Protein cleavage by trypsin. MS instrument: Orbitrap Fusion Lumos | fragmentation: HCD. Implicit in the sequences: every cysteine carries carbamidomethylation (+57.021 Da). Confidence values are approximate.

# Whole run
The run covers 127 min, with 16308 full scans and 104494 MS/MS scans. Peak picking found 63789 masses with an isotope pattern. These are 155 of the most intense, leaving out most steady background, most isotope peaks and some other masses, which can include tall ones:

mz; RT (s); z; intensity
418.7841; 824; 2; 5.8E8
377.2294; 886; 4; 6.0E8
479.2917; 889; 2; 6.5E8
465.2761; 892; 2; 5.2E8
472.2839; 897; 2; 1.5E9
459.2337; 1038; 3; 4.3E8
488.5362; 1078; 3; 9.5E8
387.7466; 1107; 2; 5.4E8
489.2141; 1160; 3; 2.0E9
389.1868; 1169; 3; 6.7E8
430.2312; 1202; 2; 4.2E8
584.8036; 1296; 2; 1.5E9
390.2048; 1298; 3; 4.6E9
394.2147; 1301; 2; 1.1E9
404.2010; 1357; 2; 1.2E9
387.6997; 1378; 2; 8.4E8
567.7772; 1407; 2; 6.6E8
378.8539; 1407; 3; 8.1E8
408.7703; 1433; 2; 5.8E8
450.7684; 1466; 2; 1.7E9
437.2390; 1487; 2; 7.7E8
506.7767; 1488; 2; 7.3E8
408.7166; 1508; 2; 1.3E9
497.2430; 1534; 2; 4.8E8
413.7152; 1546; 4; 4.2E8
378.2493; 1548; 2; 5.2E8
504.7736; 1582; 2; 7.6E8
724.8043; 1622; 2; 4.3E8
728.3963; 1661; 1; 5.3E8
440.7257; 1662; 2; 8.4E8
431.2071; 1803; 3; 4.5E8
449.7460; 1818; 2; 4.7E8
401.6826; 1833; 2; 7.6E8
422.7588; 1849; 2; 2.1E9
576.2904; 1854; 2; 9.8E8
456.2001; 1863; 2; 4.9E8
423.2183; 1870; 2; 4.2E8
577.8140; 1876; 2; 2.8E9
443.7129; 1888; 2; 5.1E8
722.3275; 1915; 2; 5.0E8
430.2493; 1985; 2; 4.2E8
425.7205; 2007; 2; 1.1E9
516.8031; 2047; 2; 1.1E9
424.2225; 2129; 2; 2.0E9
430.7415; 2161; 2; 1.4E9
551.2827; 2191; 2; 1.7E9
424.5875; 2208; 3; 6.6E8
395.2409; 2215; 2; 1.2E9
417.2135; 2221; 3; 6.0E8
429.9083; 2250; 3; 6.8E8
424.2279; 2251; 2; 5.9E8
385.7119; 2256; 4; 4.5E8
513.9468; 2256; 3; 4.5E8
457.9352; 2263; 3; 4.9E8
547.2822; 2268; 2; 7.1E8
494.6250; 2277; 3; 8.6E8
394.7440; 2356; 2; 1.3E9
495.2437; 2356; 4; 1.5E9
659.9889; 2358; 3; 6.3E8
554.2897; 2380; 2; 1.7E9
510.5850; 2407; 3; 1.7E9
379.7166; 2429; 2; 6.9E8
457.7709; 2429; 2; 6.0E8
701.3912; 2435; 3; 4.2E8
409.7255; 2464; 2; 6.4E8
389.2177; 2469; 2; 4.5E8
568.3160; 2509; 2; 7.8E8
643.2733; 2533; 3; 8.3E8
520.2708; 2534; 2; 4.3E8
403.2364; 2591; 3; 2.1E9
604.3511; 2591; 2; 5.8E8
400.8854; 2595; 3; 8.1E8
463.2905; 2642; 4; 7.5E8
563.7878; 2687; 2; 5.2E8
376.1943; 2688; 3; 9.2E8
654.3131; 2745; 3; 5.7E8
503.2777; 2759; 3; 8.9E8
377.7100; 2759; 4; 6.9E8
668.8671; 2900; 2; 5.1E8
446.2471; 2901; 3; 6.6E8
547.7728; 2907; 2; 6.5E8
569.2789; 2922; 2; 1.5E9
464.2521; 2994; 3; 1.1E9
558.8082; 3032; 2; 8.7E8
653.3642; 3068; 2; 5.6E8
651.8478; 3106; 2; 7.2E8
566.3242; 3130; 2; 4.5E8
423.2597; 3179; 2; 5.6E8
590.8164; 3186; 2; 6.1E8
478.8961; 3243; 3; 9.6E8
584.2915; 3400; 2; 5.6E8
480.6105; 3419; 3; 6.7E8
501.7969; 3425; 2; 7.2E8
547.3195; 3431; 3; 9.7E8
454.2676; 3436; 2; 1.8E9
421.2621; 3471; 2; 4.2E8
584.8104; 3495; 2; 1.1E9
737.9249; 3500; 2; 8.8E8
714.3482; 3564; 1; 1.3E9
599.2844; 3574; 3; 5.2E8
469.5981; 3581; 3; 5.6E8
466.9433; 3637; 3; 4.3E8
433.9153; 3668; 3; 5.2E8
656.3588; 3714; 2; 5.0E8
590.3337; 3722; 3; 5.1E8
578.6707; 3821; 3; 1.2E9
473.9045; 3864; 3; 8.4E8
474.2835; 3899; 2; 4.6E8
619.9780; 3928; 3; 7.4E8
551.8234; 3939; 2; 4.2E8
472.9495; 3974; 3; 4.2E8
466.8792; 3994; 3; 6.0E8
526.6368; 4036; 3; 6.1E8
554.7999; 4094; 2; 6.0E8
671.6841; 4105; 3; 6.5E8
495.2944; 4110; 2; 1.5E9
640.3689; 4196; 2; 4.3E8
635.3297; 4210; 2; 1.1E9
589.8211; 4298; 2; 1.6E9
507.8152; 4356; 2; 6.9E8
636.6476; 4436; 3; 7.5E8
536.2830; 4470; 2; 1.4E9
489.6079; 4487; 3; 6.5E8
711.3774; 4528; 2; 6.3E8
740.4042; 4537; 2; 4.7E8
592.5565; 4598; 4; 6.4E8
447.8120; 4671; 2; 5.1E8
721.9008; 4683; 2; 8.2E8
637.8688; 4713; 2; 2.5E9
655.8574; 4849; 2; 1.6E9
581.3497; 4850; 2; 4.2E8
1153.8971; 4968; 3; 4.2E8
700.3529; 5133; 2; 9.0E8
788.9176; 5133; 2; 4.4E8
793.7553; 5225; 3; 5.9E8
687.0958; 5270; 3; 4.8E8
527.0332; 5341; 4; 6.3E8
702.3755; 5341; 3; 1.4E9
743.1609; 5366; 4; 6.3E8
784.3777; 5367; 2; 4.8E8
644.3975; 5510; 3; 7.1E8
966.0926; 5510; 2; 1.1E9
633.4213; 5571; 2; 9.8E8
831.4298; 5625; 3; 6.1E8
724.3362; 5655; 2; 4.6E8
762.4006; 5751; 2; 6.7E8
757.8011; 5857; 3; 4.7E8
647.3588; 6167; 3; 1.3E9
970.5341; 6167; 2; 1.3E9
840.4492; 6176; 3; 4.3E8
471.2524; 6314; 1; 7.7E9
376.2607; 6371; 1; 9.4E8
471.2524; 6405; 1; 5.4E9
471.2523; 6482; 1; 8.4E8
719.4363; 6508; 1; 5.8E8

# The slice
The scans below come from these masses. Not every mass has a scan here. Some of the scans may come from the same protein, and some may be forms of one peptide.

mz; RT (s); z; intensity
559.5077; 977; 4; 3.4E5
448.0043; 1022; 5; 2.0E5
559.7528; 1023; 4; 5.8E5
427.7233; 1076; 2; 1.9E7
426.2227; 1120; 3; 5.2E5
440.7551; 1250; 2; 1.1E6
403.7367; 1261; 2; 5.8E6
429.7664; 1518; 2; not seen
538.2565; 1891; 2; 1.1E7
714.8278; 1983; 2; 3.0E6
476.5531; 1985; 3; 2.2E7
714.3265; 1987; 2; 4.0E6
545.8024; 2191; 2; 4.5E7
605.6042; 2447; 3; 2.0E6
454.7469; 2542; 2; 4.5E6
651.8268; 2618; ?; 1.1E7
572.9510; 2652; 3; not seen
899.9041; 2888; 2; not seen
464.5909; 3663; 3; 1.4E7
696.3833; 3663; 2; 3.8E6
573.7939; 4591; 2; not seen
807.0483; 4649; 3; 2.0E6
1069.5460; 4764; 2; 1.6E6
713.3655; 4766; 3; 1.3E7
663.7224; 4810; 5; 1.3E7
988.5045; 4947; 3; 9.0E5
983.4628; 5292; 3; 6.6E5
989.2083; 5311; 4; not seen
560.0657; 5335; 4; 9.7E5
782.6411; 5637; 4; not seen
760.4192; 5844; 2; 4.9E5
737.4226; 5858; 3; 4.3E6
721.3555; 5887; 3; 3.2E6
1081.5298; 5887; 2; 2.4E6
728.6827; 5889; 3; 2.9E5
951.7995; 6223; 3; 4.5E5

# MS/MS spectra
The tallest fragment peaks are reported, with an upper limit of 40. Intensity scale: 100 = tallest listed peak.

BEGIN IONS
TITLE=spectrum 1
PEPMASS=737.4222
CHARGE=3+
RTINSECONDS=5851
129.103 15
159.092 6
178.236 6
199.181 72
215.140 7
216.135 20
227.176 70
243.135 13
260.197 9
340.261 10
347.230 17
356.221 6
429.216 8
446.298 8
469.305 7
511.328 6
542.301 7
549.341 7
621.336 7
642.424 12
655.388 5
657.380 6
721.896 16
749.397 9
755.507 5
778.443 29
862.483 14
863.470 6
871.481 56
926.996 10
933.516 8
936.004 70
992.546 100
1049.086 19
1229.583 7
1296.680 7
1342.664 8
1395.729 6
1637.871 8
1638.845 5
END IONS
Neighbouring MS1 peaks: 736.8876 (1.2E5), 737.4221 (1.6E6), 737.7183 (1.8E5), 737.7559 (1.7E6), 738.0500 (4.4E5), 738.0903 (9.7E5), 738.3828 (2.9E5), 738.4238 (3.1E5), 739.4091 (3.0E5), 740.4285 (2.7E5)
Candidates, best first:
  ILIEWLETDARDLPVVSKL 99%
Identified fragments: 159.092 imm. W, 199.181 a2, 215.140 y4-NH3²⁺, 216.135 int(SK), 227.176 b2, 243.135 int(IE), 260.197 y2, 340.261 b3, 347.230 y3, 356.221 int(LIE), 429.216 int(IEW), 446.298 y4, 469.305 b4, 511.328 int(PVVSK), 542.301 int(LIEW), 549.341 y10²⁺, 642.424 y6, 655.388 b5, 657.380 y12²⁺, 721.896 y13²⁺, 755.507 y7, 778.443 y14²⁺, 862.483 y15-H2O²⁺, 871.481 y15²⁺, 926.996 y16-H2O²⁺, 936.004 y16²⁺, 992.546 y17²⁺, 1049.086 y18²⁺

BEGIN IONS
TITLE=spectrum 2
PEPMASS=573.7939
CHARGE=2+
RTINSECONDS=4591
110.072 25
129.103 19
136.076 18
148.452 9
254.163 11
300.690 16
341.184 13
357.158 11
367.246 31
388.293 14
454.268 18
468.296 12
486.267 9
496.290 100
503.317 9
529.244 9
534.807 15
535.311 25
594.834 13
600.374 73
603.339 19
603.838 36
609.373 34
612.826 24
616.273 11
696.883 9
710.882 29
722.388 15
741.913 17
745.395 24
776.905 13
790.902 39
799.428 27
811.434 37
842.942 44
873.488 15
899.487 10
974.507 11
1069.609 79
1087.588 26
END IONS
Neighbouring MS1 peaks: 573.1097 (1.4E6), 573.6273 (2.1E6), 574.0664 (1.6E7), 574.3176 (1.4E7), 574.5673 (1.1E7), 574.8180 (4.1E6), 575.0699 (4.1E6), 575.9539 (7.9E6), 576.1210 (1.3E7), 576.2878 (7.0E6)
Candidates, best first: not identified

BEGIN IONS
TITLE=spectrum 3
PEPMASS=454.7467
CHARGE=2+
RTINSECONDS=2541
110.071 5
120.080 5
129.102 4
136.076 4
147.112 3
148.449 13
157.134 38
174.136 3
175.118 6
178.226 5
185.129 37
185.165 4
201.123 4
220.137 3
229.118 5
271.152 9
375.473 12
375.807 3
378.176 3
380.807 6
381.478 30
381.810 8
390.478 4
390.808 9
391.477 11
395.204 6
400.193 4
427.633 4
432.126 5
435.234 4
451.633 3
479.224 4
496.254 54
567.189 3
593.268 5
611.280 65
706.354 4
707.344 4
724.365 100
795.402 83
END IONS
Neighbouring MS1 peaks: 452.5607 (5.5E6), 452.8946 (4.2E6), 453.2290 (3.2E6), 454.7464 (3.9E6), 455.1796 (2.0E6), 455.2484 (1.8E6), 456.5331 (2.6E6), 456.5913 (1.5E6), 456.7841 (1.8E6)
Candidates, best first:
  IAIDTGYR 99%
Identified fragments: 136.076 imm. Y, 157.134 a2, 175.118 y1, 185.129 b2, 201.123 int(ID-CO), 229.118 int(ID), 378.176 y3-NH3, 395.204 y3, 479.224 y4-NH3, 496.254 y4, 593.268 y5-H2O, 611.280 y5, 706.354 y6-H2O, 707.344 y6-NH3, 724.365 y6, 795.402 y7

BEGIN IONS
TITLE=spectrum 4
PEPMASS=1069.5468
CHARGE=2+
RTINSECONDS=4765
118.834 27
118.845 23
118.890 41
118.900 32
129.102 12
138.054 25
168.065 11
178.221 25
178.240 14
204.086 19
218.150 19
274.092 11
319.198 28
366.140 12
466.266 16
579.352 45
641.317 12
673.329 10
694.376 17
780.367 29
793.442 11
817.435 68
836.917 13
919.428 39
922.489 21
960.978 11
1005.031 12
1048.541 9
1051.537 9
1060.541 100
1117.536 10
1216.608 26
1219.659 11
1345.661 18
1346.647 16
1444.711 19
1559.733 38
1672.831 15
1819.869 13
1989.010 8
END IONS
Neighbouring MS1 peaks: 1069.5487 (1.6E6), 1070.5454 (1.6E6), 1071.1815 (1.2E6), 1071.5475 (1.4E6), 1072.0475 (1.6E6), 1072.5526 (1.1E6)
Candidates, best first:
  EIFDSRGNPTVEVDLFTAK 99%
Identified fragments: 129.102 y1-H2O, 218.150 y2, 319.198 y3, 466.266 y4, 579.352 y5, 641.317 int(PTVEVD), 673.329 b12²⁺, 694.376 y6, 780.367 b14²⁺, 793.442 y7, 817.435 y15²⁺, 836.917 b15²⁺, 919.428 b8, 922.489 y8, 960.978 b17²⁺, 1005.031 y18²⁺, 1060.541 parent-H2O²⁺, 1117.536 b10, 1216.608 b11, 1219.659 y11, 1345.661 b12, 1444.711 b13, 1559.733 b14, 1672.831 b15, 1819.869 b16

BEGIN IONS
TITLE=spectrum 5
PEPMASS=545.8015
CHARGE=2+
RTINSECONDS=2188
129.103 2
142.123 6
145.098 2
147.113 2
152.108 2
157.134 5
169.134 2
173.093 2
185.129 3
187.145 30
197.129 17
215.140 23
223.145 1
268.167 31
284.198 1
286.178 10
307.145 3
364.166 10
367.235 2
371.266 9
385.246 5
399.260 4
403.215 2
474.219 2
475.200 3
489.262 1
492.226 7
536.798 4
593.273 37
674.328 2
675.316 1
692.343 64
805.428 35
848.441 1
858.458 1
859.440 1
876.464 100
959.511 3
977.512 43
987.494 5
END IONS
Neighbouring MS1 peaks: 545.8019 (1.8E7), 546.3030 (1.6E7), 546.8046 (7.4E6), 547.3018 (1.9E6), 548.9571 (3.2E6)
Candidates, best first:
  ITAIVTQGCK 99%
Identified fragments: 129.103 y1-H2O, 145.098 int(TA-CO), 147.113 y1, 157.134 int(AI-CO), 173.093 int(TA), 185.129 int(AI), 187.145 a2, 197.129 b2-H2O, 215.140 b2, 268.167 b3-H2O, 284.198 int(AIV), 286.178 b3, 307.145 y2, 364.166 y3, 371.266 a4, 385.246 int(TAIV), 399.260 b4, 403.215 y7²⁺, 475.200 y4-NH3, 489.262 y9²⁺, 492.226 y4, 536.798 parent-H2O²⁺, 593.273 y5, 674.328 y6-H2O, 675.316 y6-NH3, 692.343 y6, 805.428 y7, 858.458 y8-H2O, 859.440 y8-NH3, 876.464 y8, 959.511 y9-H2O, 977.512 y9

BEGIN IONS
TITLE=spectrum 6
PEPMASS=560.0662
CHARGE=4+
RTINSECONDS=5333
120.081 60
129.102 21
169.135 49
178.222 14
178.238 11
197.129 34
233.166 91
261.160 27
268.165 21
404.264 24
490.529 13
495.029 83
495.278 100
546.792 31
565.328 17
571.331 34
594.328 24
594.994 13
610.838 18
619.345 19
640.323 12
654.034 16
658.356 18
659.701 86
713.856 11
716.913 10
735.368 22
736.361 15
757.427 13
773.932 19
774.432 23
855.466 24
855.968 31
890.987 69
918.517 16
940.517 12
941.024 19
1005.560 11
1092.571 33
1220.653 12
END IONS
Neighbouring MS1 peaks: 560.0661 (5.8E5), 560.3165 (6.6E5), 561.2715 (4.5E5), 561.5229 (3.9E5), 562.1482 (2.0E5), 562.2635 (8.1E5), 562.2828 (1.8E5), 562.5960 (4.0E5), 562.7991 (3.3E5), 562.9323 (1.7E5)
Candidates, best first:
  LFPVAYNLVKPFLSEDTRK 99%
Identified fragments: 120.081 imm. F, 129.102 y1-H2O, 169.135 int(PV-CO), 197.129 int(PV), 233.166 a2, 261.160 b2, 268.165 int(PVA), 404.264 y3, 495.029 y17⁴⁺, 495.278 y17⁴⁺+i, 546.792 y9²⁺, 594.328 y15³⁺, 610.838 y10²⁺, 658.356 int(PVAYNL), 659.701 y17³⁺, 716.913 y12²⁺, 735.368 y6, 773.932 y13²⁺, 774.432 y13²⁺+i, 855.466 y14²⁺, 855.968 y14²⁺+i, 890.987 y15²⁺, 918.517 b8, 940.517 y16²⁺, 941.024 y16²⁺+i, 1092.571 y9

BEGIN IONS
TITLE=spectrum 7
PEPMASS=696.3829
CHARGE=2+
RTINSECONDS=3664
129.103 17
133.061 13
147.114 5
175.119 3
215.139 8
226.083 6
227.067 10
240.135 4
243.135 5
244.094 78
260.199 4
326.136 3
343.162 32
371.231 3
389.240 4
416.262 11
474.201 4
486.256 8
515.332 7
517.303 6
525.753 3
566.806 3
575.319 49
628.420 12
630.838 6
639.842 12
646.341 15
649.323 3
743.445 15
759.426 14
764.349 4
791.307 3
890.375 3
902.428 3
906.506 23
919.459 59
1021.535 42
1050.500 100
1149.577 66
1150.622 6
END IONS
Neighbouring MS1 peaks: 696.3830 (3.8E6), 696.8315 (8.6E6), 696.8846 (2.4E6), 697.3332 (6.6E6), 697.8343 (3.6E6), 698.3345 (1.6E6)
Candidates, best first:
  LEKDYDLVGALR 99%
Identified fragments: 175.119 y1, 215.139 a2, 243.135 b2, 371.231 b3, 416.262 y4, 486.256 b4, 515.332 y5, 566.806 y10-NH3²⁺, 575.319 y10²⁺, 628.420 y6, 630.838 y11-H2O²⁺, 639.842 y11²⁺, 649.323 b5, 743.445 y7, 764.349 b6, 906.506 y8, 1021.535 y9
Further peaks fit a co-eluting peptide: DQVMCIEQEIK, 2+, precursor 696.83. Ions: 147.114 y1, 244.094 b2, 260.199 y2, 343.162 b3, 389.240 y3, 474.201 b4, 517.303 y4, 646.341 y5, 759.426 y6, 919.459 y7, 1050.500 y8, 1149.577 y9

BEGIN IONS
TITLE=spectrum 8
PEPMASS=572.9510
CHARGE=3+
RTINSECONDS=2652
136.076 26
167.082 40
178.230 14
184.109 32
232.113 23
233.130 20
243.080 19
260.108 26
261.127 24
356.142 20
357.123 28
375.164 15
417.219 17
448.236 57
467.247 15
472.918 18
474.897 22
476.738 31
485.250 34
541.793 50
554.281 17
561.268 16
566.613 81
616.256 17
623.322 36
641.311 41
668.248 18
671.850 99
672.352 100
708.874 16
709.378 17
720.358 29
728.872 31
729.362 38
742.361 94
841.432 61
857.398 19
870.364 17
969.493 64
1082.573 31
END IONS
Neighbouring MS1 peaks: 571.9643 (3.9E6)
Candidates, best first:
  QMNPYIQVTSHQNR via the M+1 peak 90%
Identified fragments: 136.076 imm. Y, 232.113 a2, 243.080 b2-NH3, 260.108 b2, 356.142 b3-H2O, 357.123 b3-NH3, 417.219 y3, 448.236 y11³⁺, 476.738 y8-NH3²⁺, 485.250 y8²⁺, 541.793 y9²⁺, 554.281 y4, 566.613 parent-H2O³⁺, 616.256 b5-H2O, 623.322 y10²⁺, 641.311 y5, 671.850 y11²⁺, 672.352 y11²⁺+i, 720.358 y12-NH3²⁺, 728.872 y12²⁺, 742.361 y6, 841.432 y7, 857.398 b7-H2O, 969.493 y8, 1082.573 y9

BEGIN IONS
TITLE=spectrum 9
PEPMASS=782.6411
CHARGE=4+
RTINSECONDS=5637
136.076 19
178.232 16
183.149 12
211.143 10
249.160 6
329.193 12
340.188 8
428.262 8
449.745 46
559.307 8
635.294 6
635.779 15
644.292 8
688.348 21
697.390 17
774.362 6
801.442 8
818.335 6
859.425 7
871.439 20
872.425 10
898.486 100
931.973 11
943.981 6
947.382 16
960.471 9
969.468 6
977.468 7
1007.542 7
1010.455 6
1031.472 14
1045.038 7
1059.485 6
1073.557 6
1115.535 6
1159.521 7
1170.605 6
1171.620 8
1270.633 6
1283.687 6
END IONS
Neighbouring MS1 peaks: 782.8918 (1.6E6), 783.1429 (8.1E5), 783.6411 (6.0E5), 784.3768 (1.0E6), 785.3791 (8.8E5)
Candidates, best first:
  GMTDQDGLEPIIDKPLDDYLPLEMVGPR 90%
Identified fragments: 136.076 imm. Y, 183.149 int(PI-CO), 211.143 int(PI), 329.193 y3, 340.188 int(LEP), 428.262 y4, 449.745 y8²⁺, 559.307 y5, 688.348 y6, 801.442 y7, 818.335 b8, 898.486 y8, 947.382 b9, 977.468 b18²⁺, 1115.535 b20²⁺

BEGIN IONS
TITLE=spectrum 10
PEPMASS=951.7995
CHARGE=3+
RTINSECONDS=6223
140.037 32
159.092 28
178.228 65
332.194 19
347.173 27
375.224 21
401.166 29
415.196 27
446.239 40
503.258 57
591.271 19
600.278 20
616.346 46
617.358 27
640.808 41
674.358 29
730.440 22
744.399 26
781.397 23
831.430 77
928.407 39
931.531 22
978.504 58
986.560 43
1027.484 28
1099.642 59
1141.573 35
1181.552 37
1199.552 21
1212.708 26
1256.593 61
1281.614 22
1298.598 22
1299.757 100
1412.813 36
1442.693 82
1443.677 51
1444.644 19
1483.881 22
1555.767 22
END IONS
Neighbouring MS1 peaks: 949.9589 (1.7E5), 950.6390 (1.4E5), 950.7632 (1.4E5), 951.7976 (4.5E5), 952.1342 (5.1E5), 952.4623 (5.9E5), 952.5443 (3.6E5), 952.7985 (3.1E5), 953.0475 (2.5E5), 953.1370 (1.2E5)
Candidates, best first:
  AEAEVNADQVATVIWDYFSQLGNNAK 99%
Identified fragments: 159.092 imm. W, 332.194 y3, 401.166 b4, 415.196 int(IWD), 446.239 y4, 503.258 y5, 616.346 y6, 744.399 y7, 831.430 y8, 928.407 b9, 978.504 y9, 1027.484 b10, 1141.573 y10, 1181.552 b12-H2O, 1199.552 b12, 1256.593 y11, 1281.614 b13-NH3, 1298.598 b13, 1442.693 y12, 1555.767 y13

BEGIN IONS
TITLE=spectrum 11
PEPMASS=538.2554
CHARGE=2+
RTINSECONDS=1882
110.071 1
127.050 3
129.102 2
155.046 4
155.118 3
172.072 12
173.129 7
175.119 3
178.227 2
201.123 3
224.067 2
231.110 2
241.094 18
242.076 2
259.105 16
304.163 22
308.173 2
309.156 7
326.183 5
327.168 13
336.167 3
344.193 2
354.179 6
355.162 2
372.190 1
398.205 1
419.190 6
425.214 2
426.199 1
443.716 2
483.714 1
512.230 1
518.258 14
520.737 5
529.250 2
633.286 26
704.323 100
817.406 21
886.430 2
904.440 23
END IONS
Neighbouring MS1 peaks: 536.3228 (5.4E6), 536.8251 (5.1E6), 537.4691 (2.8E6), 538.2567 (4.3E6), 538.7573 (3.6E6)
Candidates, best first:
  GNSIADVDER 99%
Identified fragments: 155.046 b2-NH3, 172.072 b2, 173.129 int(SI-CO), 175.119 y1, 201.123 int(SI), 231.110 a3, 241.094 b3-H2O, 242.076 b3-NH3, 259.105 b3, 304.163 y2, 344.193 a4, 354.179 b4-H2O, 355.162 b4-NH3, 372.190 b4, 419.190 y3, 425.214 b5-H2O, 426.199 b5-NH3, 443.716 y8-H2O²⁺, 518.258 y4, 529.250 parent-H2O²⁺, 633.286 y5, 704.323 y6, 817.406 y7, 886.430 y8-H2O, 904.440 y8

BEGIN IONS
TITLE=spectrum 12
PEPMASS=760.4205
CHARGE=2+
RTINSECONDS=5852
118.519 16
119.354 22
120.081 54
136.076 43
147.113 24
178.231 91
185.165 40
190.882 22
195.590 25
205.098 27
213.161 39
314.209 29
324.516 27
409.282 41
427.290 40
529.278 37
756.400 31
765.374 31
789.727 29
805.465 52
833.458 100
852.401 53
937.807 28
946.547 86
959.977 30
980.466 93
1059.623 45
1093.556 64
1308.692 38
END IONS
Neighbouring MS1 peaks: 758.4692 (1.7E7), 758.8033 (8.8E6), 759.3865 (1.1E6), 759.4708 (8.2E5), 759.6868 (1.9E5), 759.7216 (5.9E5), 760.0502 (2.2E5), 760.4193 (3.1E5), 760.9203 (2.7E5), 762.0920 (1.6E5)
Candidates, best first:
  VLTLIQSWADAFR 95%
Identified fragments: 120.081 imm. F, 185.165 a2, 213.161 b2, 314.209 b3, 409.282 b4-H2O, 427.290 b4, 765.374 y6, 852.401 y7, 980.466 y8, 1093.556 y9

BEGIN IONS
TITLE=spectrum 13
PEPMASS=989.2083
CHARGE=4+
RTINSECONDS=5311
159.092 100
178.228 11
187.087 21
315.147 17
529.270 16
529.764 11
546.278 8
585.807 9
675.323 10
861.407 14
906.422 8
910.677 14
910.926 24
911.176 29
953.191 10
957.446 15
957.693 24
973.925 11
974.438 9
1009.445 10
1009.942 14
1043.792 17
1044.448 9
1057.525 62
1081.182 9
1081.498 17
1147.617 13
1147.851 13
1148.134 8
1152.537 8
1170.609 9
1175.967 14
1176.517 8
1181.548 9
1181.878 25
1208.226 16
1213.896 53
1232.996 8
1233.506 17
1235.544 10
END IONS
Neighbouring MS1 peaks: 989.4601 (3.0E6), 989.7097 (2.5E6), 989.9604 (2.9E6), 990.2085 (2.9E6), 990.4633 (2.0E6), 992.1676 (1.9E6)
Candidates, best first:
  GAWPSTLLSVQHVIDCGDAGSCEGGNDLPVWEYAHR 90%
Identified fragments: 159.092 imm. W, 315.147 b3, 529.270 y8²⁺, 546.278 y4, 585.807 y9²⁺, 675.323 y5, 861.407 y6, 910.677 y33⁴⁺, 910.926 y33⁴⁺+i, 911.176 y33⁴⁺+2i, 973.925 y17²⁺, 1009.445 y18²⁺, 1009.942 y18²⁺+i, 1057.525 y8, 1152.537 y31³⁺, 1170.609 y9, 1181.548 y32³⁺, 1181.878 y32³⁺+i, 1213.896 y33³⁺, 1232.996 y22²⁺, 1233.506 y22²⁺+i

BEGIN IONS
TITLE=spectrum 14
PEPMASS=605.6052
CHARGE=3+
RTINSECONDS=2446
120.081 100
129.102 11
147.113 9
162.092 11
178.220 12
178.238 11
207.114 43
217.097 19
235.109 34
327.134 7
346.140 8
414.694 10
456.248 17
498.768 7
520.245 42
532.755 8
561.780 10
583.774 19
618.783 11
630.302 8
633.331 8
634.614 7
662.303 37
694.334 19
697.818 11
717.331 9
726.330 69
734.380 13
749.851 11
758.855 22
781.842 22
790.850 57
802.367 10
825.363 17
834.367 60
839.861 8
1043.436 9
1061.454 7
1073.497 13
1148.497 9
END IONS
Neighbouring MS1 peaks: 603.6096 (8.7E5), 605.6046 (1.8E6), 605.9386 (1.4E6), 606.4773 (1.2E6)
Candidates, best first:
  FSEGASYSDHTLPM[Oxidation]EK 99%
Identified fragments: 120.081 imm. F, 129.102 y1-H2O, 147.113 y1, 207.114 a2, 217.097 b2-H2O, 235.109 b2, 346.140 b3-H2O, 456.248 y4-CH4SO, 520.245 y4, 618.783 y10²⁺, 630.302 y11-CH4SO²⁺, 633.331 y5, 662.303 y11²⁺, 694.334 y13-CH4SO²⁺, 697.818 y12²⁺, 717.331 y13-H2O²⁺, 726.330 y13²⁺, 734.380 y6, 758.855 y14-CH4SO²⁺, 781.842 y14-H2O²⁺, 790.850 y14²⁺, 802.367 y15-CH4SO²⁺, 825.363 y15-H2O²⁺, 834.367 y15²⁺, 1073.497 y9

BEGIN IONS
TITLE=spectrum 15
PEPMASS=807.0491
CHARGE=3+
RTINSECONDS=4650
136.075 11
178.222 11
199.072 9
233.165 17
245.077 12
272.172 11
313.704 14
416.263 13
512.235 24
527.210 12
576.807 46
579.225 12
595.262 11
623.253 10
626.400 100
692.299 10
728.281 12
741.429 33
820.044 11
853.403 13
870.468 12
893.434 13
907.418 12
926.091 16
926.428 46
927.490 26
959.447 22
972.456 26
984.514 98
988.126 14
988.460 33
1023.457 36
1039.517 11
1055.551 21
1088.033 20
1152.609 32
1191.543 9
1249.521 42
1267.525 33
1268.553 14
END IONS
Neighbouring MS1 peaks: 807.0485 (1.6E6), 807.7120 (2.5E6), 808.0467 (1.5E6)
Candidates, best first:
  EDPAYLHYYDPAGGEDPLGAIR 90%
Identified fragments: 136.075 imm. Y, 245.077 b2, 313.704 y6²⁺, 416.263 y4, 527.210 int(PAGGED), 576.807 y12²⁺, 579.225 int(HYYD), 626.400 y6, 741.429 y7, 870.468 y8, 927.490 y9, 984.514 y10, 1039.517 y19²⁺, 1055.551 y11, 1088.033 y20²⁺, 1152.609 y12, 1249.521 b10-H2O, 1267.525 b10

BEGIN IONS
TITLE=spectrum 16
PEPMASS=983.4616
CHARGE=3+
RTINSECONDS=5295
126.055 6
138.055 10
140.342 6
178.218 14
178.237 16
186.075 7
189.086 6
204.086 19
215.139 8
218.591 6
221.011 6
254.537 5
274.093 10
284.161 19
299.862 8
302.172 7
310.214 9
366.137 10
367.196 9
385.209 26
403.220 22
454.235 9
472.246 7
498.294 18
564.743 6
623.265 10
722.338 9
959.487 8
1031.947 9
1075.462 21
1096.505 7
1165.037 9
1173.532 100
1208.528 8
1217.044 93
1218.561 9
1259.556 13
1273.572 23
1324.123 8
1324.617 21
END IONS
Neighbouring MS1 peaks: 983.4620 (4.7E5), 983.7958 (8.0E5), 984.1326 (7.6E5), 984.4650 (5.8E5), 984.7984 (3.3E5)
Candidates, best first:
  STLTLSPVSFENEHFYLCTVMCGQK 90%
Identified fragments: 189.086 b2, 215.139 int(TL), 284.161 b3-H2O, 302.172 b3, 385.209 b4-H2O, 403.220 b4, 498.294 b5-H2O, 623.265 y5, 722.338 y6, 1031.947 y16²⁺, 1075.462 y17²⁺, 1096.505 y9, 1173.532 y19²⁺, 1208.528 y20-NH3²⁺, 1217.044 y20²⁺, 1259.556 y10, 1273.572 y21²⁺, 1324.123 y22²⁺, 1324.617 y22²⁺+i

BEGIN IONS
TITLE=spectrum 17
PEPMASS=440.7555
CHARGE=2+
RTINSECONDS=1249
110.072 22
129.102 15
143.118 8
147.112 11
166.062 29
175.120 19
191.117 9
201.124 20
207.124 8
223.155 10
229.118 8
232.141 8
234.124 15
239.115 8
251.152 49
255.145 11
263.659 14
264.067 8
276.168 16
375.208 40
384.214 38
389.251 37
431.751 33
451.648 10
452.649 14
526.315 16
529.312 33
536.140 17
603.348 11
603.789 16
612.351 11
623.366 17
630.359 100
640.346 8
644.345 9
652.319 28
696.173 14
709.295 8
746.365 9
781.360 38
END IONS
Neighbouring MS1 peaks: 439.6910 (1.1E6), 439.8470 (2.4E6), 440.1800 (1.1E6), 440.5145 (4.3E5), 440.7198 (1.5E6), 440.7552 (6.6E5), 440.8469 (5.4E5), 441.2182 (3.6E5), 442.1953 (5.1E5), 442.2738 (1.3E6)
Candidates, best first:
  IHTSVAPR 98%
Identified fragments: 110.072 imm. H, 175.120 y1, 223.155 a2, 239.115 int(HT), 251.152 b2, 255.145 y2-NH3, 375.208 y7-H2O²⁺, 384.214 y7²⁺, 431.751 parent-H2O²⁺, 529.312 y5, 612.351 y6-H2O, 630.359 y6

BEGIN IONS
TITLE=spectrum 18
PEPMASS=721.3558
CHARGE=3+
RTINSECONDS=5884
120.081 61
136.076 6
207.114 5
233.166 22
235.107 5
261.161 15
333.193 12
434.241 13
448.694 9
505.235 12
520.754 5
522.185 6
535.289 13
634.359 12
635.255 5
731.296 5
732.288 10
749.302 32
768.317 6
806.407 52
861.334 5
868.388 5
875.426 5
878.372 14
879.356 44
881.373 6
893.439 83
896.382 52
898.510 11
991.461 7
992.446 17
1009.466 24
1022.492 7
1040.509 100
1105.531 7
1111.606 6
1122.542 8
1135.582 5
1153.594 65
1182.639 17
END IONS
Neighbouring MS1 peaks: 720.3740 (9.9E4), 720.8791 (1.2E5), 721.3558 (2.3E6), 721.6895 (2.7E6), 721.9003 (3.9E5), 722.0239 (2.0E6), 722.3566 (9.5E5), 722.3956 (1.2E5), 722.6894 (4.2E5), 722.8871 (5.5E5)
Candidates, best first:
  QDDYLNFILFSGDVTTWK 99%
Identified fragments: 120.081 imm. F, 136.076 imm. Y, 207.114 int(FS-CO), 233.166 int(FI-CO), 235.107 int(FS), 261.161 int(FI), 333.193 y2, 434.241 y3, 520.754 y9²⁺, 522.185 b4, 535.289 y4, 634.359 y5, 731.296 b6-H2O, 732.288 b6-NH3, 806.407 y7, 868.388 a7, 875.426 y8-H2O, 878.372 b7-H2O, 879.356 b7-NH3, 893.439 y8, 896.382 b7, 991.461 b8-H2O, 992.446 b8-NH3, 1009.466 b8, 1022.492 y9-H2O, 1040.509 y9, 1105.531 b9-NH3, 1122.542 b9, 1135.582 y10-H2O, 1153.594 y10

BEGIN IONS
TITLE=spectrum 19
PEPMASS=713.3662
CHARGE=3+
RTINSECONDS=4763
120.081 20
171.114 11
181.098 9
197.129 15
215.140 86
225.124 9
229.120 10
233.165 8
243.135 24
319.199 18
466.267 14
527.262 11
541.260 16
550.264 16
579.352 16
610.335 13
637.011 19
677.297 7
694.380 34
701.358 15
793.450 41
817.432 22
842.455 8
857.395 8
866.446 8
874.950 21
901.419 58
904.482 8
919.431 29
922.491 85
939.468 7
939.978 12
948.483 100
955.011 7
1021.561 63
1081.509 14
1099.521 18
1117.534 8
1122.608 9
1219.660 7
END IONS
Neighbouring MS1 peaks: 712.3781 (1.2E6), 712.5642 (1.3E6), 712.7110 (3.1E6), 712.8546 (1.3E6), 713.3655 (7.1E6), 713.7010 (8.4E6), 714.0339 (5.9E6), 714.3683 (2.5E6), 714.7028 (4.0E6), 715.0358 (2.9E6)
Same neutral mass as scan 4, in a different charge state and at about the same time. The peaks in common include scan 4's y3, y4, y5, y6, y7, y8, y11 and y15²⁺.
Candidates, best first:
  EIFDSRGNPTVEVDLFTAK 99%
Identified fragments: 120.081 imm. F, 215.140 a2, 225.124 b2-H2O, 229.120 int(VE), 243.135 b2, 319.199 y3, 466.267 y4, 550.264 b10-H2O²⁺, 579.352 y5, 610.335 y11²⁺, 694.380 y6, 793.450 y7, 817.432 y15²⁺, 874.950 y16²⁺, 901.419 b8-H2O, 904.482 y8-H2O, 919.431 b8, 922.491 y8, 939.978 y17-NH3²⁺, 948.483 y17²⁺, 1021.561 y9, 1099.521 b10-H2O, 1117.534 b10, 1122.608 y10, 1219.660 y11

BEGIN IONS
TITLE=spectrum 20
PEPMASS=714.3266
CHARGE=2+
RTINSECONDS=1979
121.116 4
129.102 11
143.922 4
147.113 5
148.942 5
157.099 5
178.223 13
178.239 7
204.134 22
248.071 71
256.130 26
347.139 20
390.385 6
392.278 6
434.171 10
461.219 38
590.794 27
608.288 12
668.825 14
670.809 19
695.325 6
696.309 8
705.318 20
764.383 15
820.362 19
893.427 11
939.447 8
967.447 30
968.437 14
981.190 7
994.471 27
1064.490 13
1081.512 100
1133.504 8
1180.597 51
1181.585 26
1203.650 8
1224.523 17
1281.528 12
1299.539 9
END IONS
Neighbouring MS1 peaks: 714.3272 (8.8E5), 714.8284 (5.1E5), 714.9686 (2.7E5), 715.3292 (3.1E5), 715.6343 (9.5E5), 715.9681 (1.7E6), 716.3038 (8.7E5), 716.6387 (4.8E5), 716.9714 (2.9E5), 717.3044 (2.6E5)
Candidates, best first:
  SCVSTERFPCGK 99%
Identified fragments: 129.102 y1-H2O, 147.113 y1, 204.134 y2, 248.071 b2, 347.139 b3, 434.171 b4, 461.219 y4, 590.794 y10²⁺, 608.288 y5, 670.809 y11²⁺, 705.318 parent-H2O²⁺, 764.383 y6, 820.362 b7, 893.427 y7, 967.447 b8, 994.471 y8, 1064.490 b9, 1081.512 y9, 1180.597 y10, 1224.523 b10, 1281.528 b11

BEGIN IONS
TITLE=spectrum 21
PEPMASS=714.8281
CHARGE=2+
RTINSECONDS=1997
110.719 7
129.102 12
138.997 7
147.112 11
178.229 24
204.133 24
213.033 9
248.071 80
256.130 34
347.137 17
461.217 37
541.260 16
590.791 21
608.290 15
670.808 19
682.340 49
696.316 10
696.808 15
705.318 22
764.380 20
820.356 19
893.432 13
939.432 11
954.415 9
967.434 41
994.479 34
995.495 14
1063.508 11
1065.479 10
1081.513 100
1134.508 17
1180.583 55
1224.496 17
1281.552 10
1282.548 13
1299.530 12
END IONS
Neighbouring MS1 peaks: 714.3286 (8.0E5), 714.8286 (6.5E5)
Candidates, best first:
  SCVSTERFPCGK via the M+1 peak 99%
Identified fragments: 129.102 y1-H2O, 147.112 y1, 204.133 y2, 248.071 b2, 347.137 b3, 461.217 y4, 541.260 y9²⁺, 590.791 y10²⁺, 608.290 y5, 670.808 y11²⁺, 705.318 parent-H2O²⁺, 764.380 y6, 820.356 b7, 893.432 y7, 939.432 a8, 967.434 b8, 994.479 y8, 1063.508 y9-H2O, 1081.513 y9, 1180.583 y10, 1224.496 b10, 1281.552 b11, 1282.548 b11+i

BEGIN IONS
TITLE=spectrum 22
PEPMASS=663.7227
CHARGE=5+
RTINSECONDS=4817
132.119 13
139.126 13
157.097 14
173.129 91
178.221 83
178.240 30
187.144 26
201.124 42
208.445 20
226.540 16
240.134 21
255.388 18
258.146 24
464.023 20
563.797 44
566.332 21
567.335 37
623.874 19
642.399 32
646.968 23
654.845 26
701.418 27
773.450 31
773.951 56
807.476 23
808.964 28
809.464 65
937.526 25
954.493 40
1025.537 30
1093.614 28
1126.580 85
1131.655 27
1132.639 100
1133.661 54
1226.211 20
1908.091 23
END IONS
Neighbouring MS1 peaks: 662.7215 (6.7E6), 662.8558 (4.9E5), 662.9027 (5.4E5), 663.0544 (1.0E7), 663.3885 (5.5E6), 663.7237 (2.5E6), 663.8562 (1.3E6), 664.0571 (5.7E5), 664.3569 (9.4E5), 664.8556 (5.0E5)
Candidates, best first: unidentified

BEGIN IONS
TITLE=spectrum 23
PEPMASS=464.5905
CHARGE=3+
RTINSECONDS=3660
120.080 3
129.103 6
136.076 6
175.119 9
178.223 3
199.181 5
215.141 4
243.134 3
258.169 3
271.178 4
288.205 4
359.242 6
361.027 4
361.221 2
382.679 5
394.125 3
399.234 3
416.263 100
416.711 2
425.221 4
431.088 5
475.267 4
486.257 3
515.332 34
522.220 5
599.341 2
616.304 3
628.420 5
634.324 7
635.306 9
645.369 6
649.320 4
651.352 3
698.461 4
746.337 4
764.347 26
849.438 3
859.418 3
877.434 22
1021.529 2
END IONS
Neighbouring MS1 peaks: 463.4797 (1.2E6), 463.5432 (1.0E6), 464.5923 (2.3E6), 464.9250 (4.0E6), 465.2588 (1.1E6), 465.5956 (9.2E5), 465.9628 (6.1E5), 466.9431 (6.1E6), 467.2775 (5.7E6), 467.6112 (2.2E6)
Same neutral mass as scan 7, in a different charge state and at about the same time. Recurring here: that scan's b4, b5, b6, y1, y4, y5, y6 and y9.
Candidates, best first:
  LEKDYDLVGALR 99%
Identified fragments: 136.076 imm. Y, 175.119 y1, 215.141 a2, 243.134 b2, 258.169 y5²⁺, 271.178 y2-NH3, 288.205 y2, 359.242 y3, 382.679 b6²⁺, 394.125 int(DYD), 399.234 y4-NH3, 416.263 y4, 486.257 b4, 515.332 y5, 522.220 int(KDYD), 628.420 y6, 649.320 b5, 746.337 b6-H2O, 764.347 b6, 849.438 a7, 859.418 b7-H2O, 877.434 b7, 1021.529 y9

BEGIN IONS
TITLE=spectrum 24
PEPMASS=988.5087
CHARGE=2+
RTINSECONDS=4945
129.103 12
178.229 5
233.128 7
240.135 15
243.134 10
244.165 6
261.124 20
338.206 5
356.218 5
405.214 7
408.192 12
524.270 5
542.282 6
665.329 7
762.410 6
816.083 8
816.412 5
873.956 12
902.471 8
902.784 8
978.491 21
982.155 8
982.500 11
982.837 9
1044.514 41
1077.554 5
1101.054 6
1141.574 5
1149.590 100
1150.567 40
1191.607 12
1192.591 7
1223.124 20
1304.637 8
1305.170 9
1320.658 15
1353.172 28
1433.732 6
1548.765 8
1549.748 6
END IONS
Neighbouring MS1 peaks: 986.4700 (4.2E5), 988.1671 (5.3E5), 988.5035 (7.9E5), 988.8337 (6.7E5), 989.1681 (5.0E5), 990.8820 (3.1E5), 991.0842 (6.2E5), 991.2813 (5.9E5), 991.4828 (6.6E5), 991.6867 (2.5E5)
Candidates, best first:
  ELLADIENVSEYQLNPK via the M+1 peak 99%
Identified fragments: 129.103 y1-H2O, 243.134 b2, 244.165 y2, 338.206 b3-H2O, 356.218 b3, 405.214 int(YQL), 524.270 b5-H2O, 542.282 b5, 762.410 y6, 978.491 y8, 1077.554 y9, 1191.607 y10, 1320.658 y11, 1433.732 y12, 1548.765 y13

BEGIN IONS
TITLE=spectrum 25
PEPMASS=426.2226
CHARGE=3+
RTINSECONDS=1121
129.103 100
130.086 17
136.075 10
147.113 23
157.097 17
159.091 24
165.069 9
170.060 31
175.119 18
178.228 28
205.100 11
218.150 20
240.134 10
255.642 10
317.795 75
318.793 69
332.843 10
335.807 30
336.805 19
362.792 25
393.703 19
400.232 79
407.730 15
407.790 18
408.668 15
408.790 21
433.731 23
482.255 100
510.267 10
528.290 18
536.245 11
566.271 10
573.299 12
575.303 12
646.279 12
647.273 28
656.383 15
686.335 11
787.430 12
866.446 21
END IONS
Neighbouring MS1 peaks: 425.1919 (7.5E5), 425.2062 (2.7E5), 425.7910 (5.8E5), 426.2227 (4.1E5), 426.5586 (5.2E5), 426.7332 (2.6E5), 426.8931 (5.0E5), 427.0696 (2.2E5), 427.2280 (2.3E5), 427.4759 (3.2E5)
Candidates, best first:
  KETMMKQPQR 99%
Identified fragments: 175.119 y1, 240.134 b2-H2O, 400.232 y3, 510.267 y8²⁺, 528.290 y4, 566.271 y9-NH3²⁺, 656.383 y5, 787.430 y6

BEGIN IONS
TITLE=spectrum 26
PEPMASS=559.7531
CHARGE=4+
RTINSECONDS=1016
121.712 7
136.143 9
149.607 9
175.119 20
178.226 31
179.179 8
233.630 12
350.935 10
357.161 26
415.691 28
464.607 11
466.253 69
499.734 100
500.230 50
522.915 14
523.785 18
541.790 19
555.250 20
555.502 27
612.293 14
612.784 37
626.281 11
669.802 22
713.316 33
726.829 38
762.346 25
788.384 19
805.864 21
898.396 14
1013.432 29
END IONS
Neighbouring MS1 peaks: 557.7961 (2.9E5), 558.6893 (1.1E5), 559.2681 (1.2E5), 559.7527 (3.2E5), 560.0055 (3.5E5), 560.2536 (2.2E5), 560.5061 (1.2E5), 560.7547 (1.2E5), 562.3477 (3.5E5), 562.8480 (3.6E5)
Candidates, best first:
  RRECNNPAPQN[Deamidated]GGASCPGHR 85%
Identified fragments: 175.119 y1, 233.630 y4²⁺, 357.161 y6²⁺, 415.691 b6²⁺, 466.253 y4, 499.734 b8²⁺, 555.250 parent-H2O⁴⁺, 555.502 parent-NH3⁴⁺, 612.293 b10²⁺, 626.281 y5, 669.802 b11²⁺, 713.316 y6, 726.829 b13²⁺, 762.346 b14²⁺, 805.864 b15²⁺, 898.396 y9, 1013.432 y10

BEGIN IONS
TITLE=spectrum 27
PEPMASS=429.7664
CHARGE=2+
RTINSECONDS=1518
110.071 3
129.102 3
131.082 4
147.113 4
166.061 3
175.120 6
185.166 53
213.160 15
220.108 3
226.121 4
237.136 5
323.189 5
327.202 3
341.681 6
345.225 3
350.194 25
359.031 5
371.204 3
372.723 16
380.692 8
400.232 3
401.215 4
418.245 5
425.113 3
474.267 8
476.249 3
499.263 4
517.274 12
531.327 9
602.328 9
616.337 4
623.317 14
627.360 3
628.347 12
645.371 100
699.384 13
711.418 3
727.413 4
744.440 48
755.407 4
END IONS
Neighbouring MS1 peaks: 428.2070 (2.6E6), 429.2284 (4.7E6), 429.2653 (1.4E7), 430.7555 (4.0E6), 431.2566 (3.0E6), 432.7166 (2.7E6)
Candidates, best first:
  IVNLRDK via the M+1 peak 99%
Identified fragments: 129.102 y1-H2O, 147.113 y1, 185.166 a2, 213.160 b2, 323.189 y5²⁺, 327.202 b3, 372.723 y6²⁺, 400.232 y3-H2O, 401.215 y3-NH3, 418.245 y3, 499.263 int(NLRD), 531.327 y4, 627.360 y5-H2O, 628.347 y5-NH3, 645.371 y5, 711.418 b6, 727.413 y6-NH3, 744.440 y6

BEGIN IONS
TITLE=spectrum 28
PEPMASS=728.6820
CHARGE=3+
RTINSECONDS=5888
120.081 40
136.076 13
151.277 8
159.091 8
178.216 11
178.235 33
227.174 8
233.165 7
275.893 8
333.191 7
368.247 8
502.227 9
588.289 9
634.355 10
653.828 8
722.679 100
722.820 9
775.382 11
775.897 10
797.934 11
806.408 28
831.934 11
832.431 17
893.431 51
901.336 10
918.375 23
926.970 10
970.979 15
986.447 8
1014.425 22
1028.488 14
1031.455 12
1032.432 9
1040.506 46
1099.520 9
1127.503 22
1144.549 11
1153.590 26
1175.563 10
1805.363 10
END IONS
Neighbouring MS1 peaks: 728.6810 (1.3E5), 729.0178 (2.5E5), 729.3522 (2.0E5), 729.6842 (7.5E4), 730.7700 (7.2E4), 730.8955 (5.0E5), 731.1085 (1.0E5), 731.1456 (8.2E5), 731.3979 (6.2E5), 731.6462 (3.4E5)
Candidates, best first: unknown

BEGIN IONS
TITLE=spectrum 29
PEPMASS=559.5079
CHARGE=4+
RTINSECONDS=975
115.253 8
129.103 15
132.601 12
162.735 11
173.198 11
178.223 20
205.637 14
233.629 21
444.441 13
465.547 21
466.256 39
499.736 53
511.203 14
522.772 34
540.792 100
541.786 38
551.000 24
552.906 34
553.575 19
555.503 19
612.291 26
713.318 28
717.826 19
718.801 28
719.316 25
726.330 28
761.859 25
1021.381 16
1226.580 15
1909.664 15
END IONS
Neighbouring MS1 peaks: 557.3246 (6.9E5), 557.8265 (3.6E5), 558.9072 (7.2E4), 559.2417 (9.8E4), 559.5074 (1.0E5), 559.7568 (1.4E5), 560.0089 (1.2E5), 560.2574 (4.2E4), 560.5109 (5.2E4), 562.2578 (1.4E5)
Against scan 26, this peptide measures about 0.98 Da lighter. The peaks in common include that scan's b8²⁺, b10²⁺, y4, y4²⁺ and y6. Shifted by that mass, divided by the ion's charge: scan 26's b13²⁺ to 726.330, b14²⁺ to 761.859.
Candidates, best first:
  RRECNNPAPQNGGASCPGHR 90%
Identified fragments: 233.629 y4²⁺, 465.547 b12³⁺, 466.256 y4, 499.736 b8²⁺, 612.291 b10²⁺, 713.318 y6, 717.826 b13-NH3²⁺, 726.330 b13²⁺, 761.859 b14²⁺

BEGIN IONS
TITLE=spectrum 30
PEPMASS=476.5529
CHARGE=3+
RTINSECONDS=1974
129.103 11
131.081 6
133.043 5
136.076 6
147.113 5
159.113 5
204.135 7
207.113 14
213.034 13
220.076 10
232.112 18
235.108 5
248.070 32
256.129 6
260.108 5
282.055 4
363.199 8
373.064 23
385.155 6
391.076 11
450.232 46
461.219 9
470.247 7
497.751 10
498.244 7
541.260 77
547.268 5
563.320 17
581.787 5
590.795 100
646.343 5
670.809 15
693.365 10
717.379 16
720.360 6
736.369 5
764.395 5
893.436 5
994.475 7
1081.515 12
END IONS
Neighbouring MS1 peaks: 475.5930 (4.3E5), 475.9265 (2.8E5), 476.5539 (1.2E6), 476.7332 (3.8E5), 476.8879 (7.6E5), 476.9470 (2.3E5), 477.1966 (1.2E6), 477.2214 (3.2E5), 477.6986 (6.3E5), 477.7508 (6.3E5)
Same neutral mass as scan 20, in a different charge state and at about the same time. Shared peaks include scan 20's y2, y4, y6, y7, y8, y9, y10²⁺ and y11²⁺.
Candidates, best first:
  SCVSTERFPCGK 99%
Identified fragments: 129.103 y1-H2O, 133.043 imm. C(cam), 147.113 y1, 204.135 y2, 220.076 a2, 232.112 int(CV-CO), 248.070 b2, 260.108 int(CV), 461.219 y4, 497.751 y8²⁺, 541.260 y9²⁺, 581.787 y10-H2O²⁺, 590.795 y10²⁺, 670.809 y11²⁺, 764.395 y6, 893.436 y7, 994.475 y8, 1081.515 y9

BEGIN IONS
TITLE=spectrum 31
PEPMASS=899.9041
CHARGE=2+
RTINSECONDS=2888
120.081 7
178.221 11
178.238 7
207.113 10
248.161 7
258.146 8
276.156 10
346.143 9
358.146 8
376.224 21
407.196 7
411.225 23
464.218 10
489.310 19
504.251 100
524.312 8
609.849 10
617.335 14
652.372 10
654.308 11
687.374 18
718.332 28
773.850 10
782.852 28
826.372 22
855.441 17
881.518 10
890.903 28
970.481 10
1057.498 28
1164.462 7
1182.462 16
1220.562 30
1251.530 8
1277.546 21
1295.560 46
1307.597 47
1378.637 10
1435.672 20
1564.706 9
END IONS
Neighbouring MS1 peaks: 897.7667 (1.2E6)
Against scan 14, the neutral mass is about 16.00 Da lighter. Moved by the same mass, divided by the ion's charge: that scan's y4 to 504.251, y5 to 617.335, y9 to 1057.498, y11²⁺ to 654.308, y13²⁺ to 718.332.
Candidates, best first:
  FSEGASYSDHTLPMEK 99%
Identified fragments: 120.081 imm. F, 207.113 a2, 258.146 y2-H2O, 276.156 y2, 346.143 b3-H2O, 358.146 int(PME), 407.196 y3, 504.251 y4, 617.335 y5, 654.308 y11²⁺, 718.332 y13²⁺, 773.850 y14-H2O²⁺, 782.852 y14²⁺, 826.372 y15²⁺, 855.441 y7, 890.903 parent-H2O²⁺, 970.481 y8, 1057.498 y9, 1164.462 b11-H2O, 1182.462 b11, 1220.562 y10, 1277.546 b12-H2O, 1295.560 b12, 1307.597 y11, 1378.637 y12, 1435.672 y13, 1564.706 y14

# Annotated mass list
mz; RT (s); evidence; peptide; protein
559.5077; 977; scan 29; RRECNNPAPQNGGASCPGHR; -
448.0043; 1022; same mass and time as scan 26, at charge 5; RRECNNPAPQN[Deamidated]GGASCPGHR; -
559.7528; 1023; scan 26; RRECNNPAPQN[Deamidated]GGASCPGHR; -
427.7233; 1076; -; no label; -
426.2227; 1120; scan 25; KETMMKQPQR; -
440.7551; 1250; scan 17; IHTSVAPR; -
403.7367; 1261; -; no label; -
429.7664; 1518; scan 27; IVNLRDK via the M+1 peak; -
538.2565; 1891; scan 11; GNSIADVDER; -
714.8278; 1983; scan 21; SCVSTERFPCGK via the M+1 peak; -
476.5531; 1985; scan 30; SCVSTERFPCGK; -
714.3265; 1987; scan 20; SCVSTERFPCGK; -
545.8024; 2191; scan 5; ITAIVTQGCK; -
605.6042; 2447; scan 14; FSEGASYSDHTLPM[Oxidation]EK; -
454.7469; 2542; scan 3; IAIDTGYR; -
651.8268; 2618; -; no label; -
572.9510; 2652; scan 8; QMNPYIQVTSHQNR via the M+1 peak; Uba1
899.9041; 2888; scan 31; FSEGASYSDHTLPMEK; -
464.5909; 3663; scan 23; LEKDYDLVGALR; -
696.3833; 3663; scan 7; LEKDYDLVGALR; -
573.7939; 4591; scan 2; no label; -
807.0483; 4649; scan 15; EDPAYLHYYDPAGGEDPLGAIR; -
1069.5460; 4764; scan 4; EIFDSRGNPTVEVDLFTAK; -
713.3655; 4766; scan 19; EIFDSRGNPTVEVDLFTAK; -
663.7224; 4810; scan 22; no label; -
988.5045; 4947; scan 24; ELLADIENVSEYQLNPK via the M+1 peak; -
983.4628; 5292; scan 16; STLTLSPVSFENEHFYLCTVMCGQK; -
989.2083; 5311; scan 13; GAWPSTLLSVQHVIDCGDAGSCEGGNDLPVWEYAHR; -
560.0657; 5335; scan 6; LFPVAYNLVKPFLSEDTRK; -
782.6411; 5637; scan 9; GMTDQDGLEPIIDKPLDDYLPLEMVGPR; -
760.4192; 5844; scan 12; VLTLIQSWADAFR; -
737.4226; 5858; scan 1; ILIEWLETDARDLPVVSKL; -
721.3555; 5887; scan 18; QDDYLNFILFSGDVTTWK; -
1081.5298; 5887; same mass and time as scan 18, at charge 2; QDDYLNFILFSGDVTTWK; -
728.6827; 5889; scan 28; no label; -
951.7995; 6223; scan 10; AEAEVNADQVATVIWDYFSQLGNNAK; -